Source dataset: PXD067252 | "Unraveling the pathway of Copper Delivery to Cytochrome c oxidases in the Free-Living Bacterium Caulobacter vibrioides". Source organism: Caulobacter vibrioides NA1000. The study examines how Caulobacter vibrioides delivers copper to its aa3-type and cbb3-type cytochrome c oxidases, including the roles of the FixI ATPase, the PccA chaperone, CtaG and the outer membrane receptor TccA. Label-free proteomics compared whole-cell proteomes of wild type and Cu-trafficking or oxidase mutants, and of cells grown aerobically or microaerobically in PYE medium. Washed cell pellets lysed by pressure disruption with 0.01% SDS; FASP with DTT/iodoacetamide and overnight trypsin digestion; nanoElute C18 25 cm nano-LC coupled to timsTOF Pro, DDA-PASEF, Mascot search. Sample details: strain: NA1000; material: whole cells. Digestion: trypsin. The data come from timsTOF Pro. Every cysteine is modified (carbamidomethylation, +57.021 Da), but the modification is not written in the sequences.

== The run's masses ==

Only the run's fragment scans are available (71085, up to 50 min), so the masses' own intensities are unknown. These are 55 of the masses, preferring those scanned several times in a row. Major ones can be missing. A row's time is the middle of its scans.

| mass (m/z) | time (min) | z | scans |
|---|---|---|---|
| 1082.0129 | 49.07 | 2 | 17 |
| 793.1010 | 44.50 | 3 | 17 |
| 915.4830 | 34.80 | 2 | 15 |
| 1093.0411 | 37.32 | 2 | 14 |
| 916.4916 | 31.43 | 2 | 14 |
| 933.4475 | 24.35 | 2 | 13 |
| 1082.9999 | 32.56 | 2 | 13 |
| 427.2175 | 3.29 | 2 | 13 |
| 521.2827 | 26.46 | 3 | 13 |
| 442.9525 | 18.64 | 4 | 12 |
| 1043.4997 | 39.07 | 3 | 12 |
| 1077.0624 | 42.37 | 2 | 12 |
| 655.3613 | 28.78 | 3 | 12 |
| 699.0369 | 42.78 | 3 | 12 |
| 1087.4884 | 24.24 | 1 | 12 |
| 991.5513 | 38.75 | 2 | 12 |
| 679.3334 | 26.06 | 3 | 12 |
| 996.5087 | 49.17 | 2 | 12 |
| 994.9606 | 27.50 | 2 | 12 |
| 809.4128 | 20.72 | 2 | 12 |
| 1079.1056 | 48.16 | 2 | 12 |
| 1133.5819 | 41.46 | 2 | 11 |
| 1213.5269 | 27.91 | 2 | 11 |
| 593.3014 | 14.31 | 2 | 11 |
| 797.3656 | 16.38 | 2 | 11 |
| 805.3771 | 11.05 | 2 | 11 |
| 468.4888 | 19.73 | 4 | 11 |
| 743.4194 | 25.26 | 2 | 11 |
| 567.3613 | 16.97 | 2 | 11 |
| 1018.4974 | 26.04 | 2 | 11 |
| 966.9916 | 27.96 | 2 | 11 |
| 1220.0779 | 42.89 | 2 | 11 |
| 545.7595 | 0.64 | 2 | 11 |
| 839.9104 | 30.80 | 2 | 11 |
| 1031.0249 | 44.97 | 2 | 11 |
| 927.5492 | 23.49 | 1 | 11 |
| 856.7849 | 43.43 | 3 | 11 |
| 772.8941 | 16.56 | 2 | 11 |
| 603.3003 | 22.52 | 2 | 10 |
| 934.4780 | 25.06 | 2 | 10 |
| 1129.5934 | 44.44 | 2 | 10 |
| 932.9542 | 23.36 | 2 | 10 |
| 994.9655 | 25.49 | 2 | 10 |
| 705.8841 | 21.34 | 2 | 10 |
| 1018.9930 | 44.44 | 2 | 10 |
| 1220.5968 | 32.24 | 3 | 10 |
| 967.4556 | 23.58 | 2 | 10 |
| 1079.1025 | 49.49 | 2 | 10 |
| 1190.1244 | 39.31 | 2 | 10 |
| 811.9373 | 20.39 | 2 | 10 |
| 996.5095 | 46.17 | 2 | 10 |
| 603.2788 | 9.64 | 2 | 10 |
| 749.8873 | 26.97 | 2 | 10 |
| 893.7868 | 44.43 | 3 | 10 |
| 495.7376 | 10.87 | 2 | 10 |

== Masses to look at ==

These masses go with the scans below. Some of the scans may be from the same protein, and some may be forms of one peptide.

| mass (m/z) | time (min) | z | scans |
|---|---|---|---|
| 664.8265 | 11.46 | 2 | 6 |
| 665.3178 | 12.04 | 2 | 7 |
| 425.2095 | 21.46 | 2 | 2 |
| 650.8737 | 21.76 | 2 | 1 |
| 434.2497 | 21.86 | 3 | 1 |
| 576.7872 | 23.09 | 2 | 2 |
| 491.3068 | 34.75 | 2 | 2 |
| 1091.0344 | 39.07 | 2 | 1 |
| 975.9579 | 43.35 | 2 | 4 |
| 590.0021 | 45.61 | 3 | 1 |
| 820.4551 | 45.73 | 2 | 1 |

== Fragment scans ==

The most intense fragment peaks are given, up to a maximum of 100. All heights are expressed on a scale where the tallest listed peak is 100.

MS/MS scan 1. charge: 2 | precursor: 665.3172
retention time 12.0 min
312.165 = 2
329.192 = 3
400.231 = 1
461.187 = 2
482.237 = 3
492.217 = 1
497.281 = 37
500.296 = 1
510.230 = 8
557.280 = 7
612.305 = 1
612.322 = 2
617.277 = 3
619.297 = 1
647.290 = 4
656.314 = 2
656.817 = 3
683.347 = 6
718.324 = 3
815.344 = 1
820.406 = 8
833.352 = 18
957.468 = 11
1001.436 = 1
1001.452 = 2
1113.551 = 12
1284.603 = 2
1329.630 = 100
Annotation:
329.192  y(3)
400.231  y(4)
497.281  y(5)
612.305  y(6)
683.347  y(7)
820.406  y(8)
957.468  y(9)
1113.551  y(11)
557.280  y(11)++
510.230  b(5)
647.290  b(6)
718.324  b(7)
833.352  b(8)
1001.436  b(10)
312.165  y(3)-NH3
492.217  b(5)-H2O
815.344  b(8)-H2O
482.237  a(5)
619.297  a(6)
656.314  p-H2O++
1329.630  p
461.187  internal HHAD
Candidates, best first:
1. TN[Deamidated]GVHHADPAPGR - 95%
Protein: TonB-dependent receptor (CCNA_00028, A0A0H3C5S7)

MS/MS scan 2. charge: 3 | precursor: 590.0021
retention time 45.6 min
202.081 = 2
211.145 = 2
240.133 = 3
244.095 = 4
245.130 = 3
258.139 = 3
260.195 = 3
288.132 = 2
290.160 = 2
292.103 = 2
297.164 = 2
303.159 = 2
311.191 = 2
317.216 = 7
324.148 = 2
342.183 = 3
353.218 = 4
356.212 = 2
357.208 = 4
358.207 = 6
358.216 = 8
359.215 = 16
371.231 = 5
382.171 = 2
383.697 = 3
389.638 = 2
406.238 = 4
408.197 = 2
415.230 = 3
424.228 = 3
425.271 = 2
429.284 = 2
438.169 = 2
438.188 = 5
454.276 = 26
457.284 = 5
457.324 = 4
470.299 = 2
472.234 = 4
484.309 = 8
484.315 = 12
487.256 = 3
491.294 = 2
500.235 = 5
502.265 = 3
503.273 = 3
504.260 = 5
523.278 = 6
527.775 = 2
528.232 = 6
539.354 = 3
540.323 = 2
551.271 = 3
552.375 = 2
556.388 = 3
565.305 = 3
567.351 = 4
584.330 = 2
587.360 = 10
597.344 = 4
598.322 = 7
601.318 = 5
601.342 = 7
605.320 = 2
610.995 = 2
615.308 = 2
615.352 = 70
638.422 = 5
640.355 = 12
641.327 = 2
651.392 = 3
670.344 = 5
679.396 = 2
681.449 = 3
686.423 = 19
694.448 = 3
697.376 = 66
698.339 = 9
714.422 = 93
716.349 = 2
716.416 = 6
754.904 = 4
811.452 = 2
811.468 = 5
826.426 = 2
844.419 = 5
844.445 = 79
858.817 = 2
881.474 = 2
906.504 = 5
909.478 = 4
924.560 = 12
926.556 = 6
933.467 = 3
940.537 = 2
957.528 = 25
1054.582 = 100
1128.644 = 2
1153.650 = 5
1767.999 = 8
Annotation:
260.195  y(2)
317.216  y(3)
454.276  y(4)
640.355  y(5)
697.376  y(6)
844.445  y(7)
957.528  y(8)
1054.582  y(9)
1153.650  y(10)
371.231  b(3)
484.315  b(4)
615.352  b(5)
714.422  b(6)
811.468  b(7)
406.238  b(7)++
924.560  b(8)
1128.644  b(10)
754.904  b(13)++
811.452  b(14)++
240.133  b(2)-H2O
353.218  b(3)-H2O
597.344  b(5)-H2O
598.322  b(5)-NH3
587.360  a(5)
686.423  a(6)
584.330  p-NH3+++
1767.999  p
211.145  internal PL
245.130  internal LM
358.216  internal LLM
415.230  internal PLFG
438.188  internal GWHG
457.284  internal LLMV
487.256  internal ELLM
504.260  internal LFGW
528.232  internal FGWH
Candidates, best first:
1. KELLMVPLFGWHGLK - 99%
Protein: 1-acyl-sn-glycerol-3-phosphate acyltransferase (CCNA_02302, A0A0H3CA30)

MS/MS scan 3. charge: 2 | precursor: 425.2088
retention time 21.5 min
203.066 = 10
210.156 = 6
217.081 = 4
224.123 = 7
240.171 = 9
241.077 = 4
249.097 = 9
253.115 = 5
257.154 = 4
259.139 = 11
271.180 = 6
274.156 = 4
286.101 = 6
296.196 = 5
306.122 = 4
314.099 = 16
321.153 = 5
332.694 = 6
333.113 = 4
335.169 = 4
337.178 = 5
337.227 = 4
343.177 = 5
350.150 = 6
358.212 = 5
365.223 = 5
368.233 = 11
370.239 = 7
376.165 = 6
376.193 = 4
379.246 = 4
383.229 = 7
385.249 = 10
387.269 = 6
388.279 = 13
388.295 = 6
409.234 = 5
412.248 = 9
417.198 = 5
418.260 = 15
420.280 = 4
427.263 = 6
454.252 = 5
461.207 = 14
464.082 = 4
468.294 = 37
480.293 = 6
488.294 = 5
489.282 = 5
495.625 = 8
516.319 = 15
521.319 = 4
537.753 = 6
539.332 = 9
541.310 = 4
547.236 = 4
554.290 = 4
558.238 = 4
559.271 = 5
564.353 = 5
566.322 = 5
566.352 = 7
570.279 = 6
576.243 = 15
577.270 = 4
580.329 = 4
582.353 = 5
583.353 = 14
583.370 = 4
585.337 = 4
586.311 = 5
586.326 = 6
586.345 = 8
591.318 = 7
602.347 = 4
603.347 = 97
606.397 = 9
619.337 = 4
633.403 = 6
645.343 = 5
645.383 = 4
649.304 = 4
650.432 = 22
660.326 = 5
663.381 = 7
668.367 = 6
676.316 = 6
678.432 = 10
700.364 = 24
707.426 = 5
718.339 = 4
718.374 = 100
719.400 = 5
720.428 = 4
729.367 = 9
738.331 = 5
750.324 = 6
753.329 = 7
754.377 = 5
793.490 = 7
Annotation:
387.269  y(3)
516.319  y(4)
603.347  y(5)
718.374  y(6)
576.243  b(5)
370.239  y(3)-NH3
585.337  y(5)-H2O
586.326  y(5)-NH3
700.364  y(6)-H2O
Candidates, best first:
1. MDSELVR - 99%
Protein: TonB-dependent receptor (CCNA_00028, A0A0H3C5S7)

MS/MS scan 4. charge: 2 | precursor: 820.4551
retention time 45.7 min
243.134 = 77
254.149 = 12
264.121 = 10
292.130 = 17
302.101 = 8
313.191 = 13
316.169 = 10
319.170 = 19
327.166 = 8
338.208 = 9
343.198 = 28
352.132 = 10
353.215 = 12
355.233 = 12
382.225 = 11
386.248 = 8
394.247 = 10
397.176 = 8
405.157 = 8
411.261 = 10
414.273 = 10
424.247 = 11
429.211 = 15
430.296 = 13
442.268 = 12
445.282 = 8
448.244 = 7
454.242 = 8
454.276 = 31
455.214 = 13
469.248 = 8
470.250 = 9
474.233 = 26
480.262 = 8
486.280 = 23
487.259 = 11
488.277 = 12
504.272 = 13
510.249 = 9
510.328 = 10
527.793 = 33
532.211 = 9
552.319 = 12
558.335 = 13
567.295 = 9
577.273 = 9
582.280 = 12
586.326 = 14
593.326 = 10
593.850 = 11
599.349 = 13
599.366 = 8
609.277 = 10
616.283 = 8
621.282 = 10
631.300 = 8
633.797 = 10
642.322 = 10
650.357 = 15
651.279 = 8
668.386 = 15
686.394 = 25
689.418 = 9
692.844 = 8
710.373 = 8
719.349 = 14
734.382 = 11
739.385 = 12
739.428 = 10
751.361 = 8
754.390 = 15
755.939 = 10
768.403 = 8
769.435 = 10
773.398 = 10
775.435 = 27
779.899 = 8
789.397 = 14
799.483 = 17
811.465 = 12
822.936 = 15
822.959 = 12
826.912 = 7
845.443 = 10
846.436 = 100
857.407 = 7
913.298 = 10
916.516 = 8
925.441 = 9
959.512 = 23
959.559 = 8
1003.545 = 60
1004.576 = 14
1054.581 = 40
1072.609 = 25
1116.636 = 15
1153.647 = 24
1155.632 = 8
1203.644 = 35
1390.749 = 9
Compared with scan 2, the neutral mass is about 128.09 Da lighter. The peaks in common include scan 2's y(4), y(9) and y(10). Moved by the same mass: scan 2's b(5) to 487.259 (b(4) here), b(6) to 586.326 (b(5) here).
Annotation:
454.276  y(4)
1054.581  y(9)
527.793  y(9)++
1153.647  y(10)
755.939  y(13)++
243.134  b(2)
487.259  b(4)
586.326  b(5)
338.208  b(3)-H2O
469.248  b(4)-H2O
558.335  a(5)
Candidates, best first:
1. ELLMVPLFGWHGLK - 90%
Protein: 1-acyl-sn-glycerol-3-phosphate acyltransferase (CCNA_02302, A0A0H3CA30)

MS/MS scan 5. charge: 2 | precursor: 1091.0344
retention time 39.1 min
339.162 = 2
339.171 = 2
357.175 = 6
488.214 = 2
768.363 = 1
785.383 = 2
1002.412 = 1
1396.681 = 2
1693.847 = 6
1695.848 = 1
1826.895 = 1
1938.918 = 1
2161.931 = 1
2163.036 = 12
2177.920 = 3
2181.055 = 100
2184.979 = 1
Annotation:
1002.412  y(8)
1396.681  y(12)
1693.847  y(15)
1938.918  y(17)
357.175  b(3)
488.214  b(4)
785.383  b(7)
339.162  b(3)-H2O
768.363  b(7)-NH3
2181.055  p
Candidates, best first:
1. ELNMPVTPLALNCGSHWNK - 90%
Protein: 1-acyl-sn-glycerol-3-phosphate acyltransferase (CCNA_02302, A0A0H3CA30)

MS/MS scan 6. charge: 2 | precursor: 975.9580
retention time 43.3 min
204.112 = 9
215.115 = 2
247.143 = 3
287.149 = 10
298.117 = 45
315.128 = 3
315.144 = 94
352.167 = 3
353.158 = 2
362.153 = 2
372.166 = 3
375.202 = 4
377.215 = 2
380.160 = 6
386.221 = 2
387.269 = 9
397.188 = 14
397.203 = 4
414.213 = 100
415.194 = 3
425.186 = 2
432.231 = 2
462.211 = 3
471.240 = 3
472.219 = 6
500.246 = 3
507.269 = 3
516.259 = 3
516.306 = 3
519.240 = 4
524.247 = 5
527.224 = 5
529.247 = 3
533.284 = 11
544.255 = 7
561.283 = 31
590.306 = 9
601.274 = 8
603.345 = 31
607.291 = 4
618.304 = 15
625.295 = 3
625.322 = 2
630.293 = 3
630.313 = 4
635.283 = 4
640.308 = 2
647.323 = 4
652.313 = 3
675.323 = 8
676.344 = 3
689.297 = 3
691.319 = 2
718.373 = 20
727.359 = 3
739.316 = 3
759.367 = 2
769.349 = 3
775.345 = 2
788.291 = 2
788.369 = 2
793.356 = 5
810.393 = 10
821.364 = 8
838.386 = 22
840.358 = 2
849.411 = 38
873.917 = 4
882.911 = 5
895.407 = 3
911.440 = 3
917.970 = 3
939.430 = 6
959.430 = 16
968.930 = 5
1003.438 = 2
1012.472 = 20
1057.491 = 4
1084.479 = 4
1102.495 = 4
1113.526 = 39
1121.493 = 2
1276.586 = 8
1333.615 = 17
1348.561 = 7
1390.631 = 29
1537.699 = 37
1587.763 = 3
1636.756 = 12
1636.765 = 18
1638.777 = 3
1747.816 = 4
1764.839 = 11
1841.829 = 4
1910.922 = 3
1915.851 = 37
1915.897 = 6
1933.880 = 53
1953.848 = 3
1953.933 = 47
Relative to scan 3, this peptide measures about 1101.50 Da heavier. Shared peaks include that scan's y(3), y(4), y(5) and y(6).
Annotation:
387.269  y(3)
516.306  y(4)
603.345  y(5)
718.373  y(6)
849.411  y(7)
1012.472  y(8)
1113.526  y(9)
1276.586  y(10)
1333.615  y(11)
1390.631  y(12)
1537.699  y(13)
769.349  y(13)++
1636.765  y(14)
1764.839  y(15)
882.911  y(15)++
315.144  b(2)
414.213  b(3)
561.283  b(4)
618.304  b(5)
675.323  b(6)
838.386  b(7)
939.430  b(8)
1102.495  b(9)
1348.561  b(11)
1747.816  y(15)-NH3
873.917  y(15)-H2O++
298.117  b(2)-NH3
397.188  b(3)-NH3
544.255  b(4)-NH3
601.274  b(5)-NH3
821.364  b(7)-NH3
1084.479  b(9)-H2O
287.149  a(2)
386.221  a(3)
533.284  a(4)
590.306  a(5)
810.393  a(7)
911.440  a(8)
247.143  internal VF
375.202  internal QVF
Candidates, best first:
1. WQVFGGYTYMDSELVR - 99%
Protein: TonB-dependent receptor (CCNA_00028, A0A0H3C5S7)

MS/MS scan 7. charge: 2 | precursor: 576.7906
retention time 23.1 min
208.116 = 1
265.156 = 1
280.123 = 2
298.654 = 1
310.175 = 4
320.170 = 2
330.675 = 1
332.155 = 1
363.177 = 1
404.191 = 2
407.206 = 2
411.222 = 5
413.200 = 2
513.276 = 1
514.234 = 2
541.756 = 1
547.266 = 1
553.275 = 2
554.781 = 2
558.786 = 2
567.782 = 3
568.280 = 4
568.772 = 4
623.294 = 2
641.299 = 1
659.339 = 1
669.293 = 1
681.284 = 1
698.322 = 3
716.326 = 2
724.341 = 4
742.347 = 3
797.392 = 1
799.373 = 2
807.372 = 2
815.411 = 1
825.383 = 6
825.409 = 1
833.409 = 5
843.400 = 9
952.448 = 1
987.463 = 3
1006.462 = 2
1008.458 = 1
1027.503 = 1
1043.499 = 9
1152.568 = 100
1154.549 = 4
Annotation:
310.175  y(2)
411.222  y(3)
659.339  y(5)
833.409  y(7)
320.170  b(3)
407.206  b(4)
641.299  b(6)
742.347  b(7)
843.400  b(8)
1006.462  b(9)
623.294  b(6)-H2O
724.341  b(7)-H2O
825.383  b(8)-H2O
413.200  b(8)-H2O++
567.782  p-H2O++
568.280  p-NH3++
1152.568  p
Candidates, best first:
1. HS[Dehydrated]ISSFTTYK - 75%
2. HSIS[Dehydrated]SFTTYK - 5%
The peaks do not settle the modification site.
Protein: TonB-dependent receptor (CCNA_00028, A0A0H3C5S7), if the peptide is right

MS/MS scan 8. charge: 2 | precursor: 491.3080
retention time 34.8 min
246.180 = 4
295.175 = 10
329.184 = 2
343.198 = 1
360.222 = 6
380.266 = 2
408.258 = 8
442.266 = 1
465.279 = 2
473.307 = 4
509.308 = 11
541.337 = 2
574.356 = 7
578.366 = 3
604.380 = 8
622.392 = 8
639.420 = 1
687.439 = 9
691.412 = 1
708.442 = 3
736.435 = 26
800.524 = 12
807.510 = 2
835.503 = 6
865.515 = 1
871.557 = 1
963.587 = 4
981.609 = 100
Annotation: no assignments
Candidates, best first: no peptide assigned

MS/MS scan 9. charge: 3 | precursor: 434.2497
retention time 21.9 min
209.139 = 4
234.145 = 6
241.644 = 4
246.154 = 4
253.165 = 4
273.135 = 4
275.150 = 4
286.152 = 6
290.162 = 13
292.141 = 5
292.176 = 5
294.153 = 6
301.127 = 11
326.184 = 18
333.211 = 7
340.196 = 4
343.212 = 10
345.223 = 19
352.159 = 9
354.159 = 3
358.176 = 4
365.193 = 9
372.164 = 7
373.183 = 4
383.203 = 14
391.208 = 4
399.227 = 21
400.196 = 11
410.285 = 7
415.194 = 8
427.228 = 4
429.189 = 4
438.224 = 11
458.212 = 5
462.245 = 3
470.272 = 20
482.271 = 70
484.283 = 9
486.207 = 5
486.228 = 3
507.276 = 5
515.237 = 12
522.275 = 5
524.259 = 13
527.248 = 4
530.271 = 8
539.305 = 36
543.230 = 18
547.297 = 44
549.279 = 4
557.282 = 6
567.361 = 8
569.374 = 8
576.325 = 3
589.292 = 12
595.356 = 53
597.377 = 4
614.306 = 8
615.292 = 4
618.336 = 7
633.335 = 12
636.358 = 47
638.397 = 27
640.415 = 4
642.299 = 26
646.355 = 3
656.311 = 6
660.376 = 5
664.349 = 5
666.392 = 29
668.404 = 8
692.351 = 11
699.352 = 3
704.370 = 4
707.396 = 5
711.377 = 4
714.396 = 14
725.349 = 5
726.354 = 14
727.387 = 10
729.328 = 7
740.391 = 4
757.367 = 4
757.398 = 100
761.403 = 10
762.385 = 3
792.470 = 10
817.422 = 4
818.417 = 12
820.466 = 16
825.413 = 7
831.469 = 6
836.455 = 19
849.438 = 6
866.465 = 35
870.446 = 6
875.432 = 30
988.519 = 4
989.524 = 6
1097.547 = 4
Annotation:
234.145  y(2)
333.211  y(3)
470.272  y(4)
633.335  y(5)
704.370  y(6)
761.403  y(7)
818.417  y(8)
875.432  y(9)
438.224  y(9)++
988.519  y(10)
597.377  b(7)
668.404  b(8)
831.469  b(9)
569.374  a(7)
640.415  a(8)
Candidates, best first:
1. KIALGGGAYHVSK - 90%
Protein: TonB-dependent receptor (CCNA_00028, A0A0H3C5S7)
Likely interfering peptide: LRPDLAPGHVAR (3+), giving y(2) 246.154, y(3) 345.223, b(4) 482.271, y(5) 539.305, b(5) 595.356, y(6) 636.358, b(6) 666.392, y(7) 707.396, b(8) 820.466

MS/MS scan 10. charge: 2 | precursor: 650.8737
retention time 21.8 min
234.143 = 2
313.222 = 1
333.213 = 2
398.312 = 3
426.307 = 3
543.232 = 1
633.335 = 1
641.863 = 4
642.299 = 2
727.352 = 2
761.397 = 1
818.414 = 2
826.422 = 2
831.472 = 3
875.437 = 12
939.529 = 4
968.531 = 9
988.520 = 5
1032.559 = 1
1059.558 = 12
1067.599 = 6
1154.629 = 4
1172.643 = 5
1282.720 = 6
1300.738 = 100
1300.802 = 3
The same neutral mass as scan 9, in a different charge state and at about the same time. The peaks in common include scan 9's b(9), y(2), y(3), y(5), y(7), y(8), y(9) and y(10).
Annotation:
234.143  y(2)
333.213  y(3)
633.335  y(5)
761.397  y(7)
818.414  y(8)
875.437  y(9)
988.520  y(10)
1059.558  y(11)
1172.643  y(12)
313.222  b(3)
426.307  b(4)
831.472  b(9)
968.531  b(10)
1067.599  b(11)
1154.629  b(12)
398.312  a(4)
641.863  p-H2O++
1300.738  p
Candidates, best first:
1. KIALGGGAYHVSK - 99%
Protein: TonB-dependent receptor (CCNA_00028, A0A0H3C5S7)

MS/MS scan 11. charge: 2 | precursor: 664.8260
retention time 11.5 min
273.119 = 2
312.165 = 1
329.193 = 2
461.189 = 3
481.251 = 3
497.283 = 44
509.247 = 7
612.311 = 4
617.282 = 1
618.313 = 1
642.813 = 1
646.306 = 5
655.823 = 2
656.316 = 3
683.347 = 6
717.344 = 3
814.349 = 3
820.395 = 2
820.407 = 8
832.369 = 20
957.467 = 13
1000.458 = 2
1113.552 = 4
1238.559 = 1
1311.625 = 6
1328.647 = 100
Against scan 1, this peptide measures about 0.98 Da lighter. Recurring here: that scan's y(3), y(5), y(6), y(7), y(8), y(9) and y(11). Shifted by that mass: scan 1's b(5) to 509.247, b(6) to 646.306, b(7) to 717.344, b(8) to 832.369, b(10) to 1000.458.
Annotation:
329.193  y(3)
497.283  y(5)
612.311  y(6)
683.347  y(7)
820.407  y(8)
957.467  y(9)
1113.552  y(11)
273.119  b(3)
509.247  b(5)
646.306  b(6)
717.344  b(7)
832.369  b(8)
1000.458  b(10)
312.165  y(3)-NH3
481.251  a(5)
618.313  a(6)
655.823  p-H2O++
656.316  p-NH3++
1328.647  p
461.189  internal HHAD
Candidates, best first:
1. TNGVHHADPAPGR - 99%
Protein: TonB-dependent receptor (CCNA_00028, A0A0H3C5S7)

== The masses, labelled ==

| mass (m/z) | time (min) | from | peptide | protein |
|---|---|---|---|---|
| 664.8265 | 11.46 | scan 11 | TNGVHHADPAPGR | TonB-dependent receptor (A0A0H3C5S7) |
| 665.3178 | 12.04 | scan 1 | TN[Deamidated]GVHHADPAPGR | TonB-dependent receptor (A0A0H3C5S7) |
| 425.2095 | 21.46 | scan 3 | MDSELVR | TonB-dependent receptor (A0A0H3C5S7) |
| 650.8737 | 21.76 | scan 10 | KIALGGGAYHVSK | TonB-dependent receptor (A0A0H3C5S7) |
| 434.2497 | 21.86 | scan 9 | KIALGGGAYHVSK | TonB-dependent receptor (A0A0H3C5S7) |
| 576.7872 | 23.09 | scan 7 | HS[Dehydrated]ISSFTTYK (uncertain) | TonB-dependent receptor (A0A0H3C5S7), if the peptide is right |
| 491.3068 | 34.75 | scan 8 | unknown | - |
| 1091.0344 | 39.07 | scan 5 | ELNMPVTPLALNCGSHWNK | 1-acyl-sn-glycerol-3-phosphate acyltransferase (A0A0H3CA30) |
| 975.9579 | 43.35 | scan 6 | WQVFGGYTYMDSELVR | TonB-dependent receptor (A0A0H3C5S7) |
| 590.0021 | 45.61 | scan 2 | KELLMVPLFGWHGLK | 1-acyl-sn-glycerol-3-phosphate acyltransferase (A0A0H3CA30) |
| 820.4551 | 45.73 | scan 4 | ELLMVPLFGWHGLK | 1-acyl-sn-glycerol-3-phosphate acyltransferase (A0A0H3CA30) |

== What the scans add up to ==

- Scans 1, 3, 6, 9, 10 and 11: 4 peptides of TonB-dependent receptor (CCNA_00028, A0A0H3C5S7). These scans cover residues 639-654, 685-697 and 751-763 of its 773 residues. Scan 7 may belong here too.
- Scans 2, 4 and 5: 3 peptides of 1-acyl-sn-glycerol-3-phosphate acyltransferase (CCNA_02302, A0A0H3CA30). These scans cover residues 99-113 and 172-190 of its 236 residues.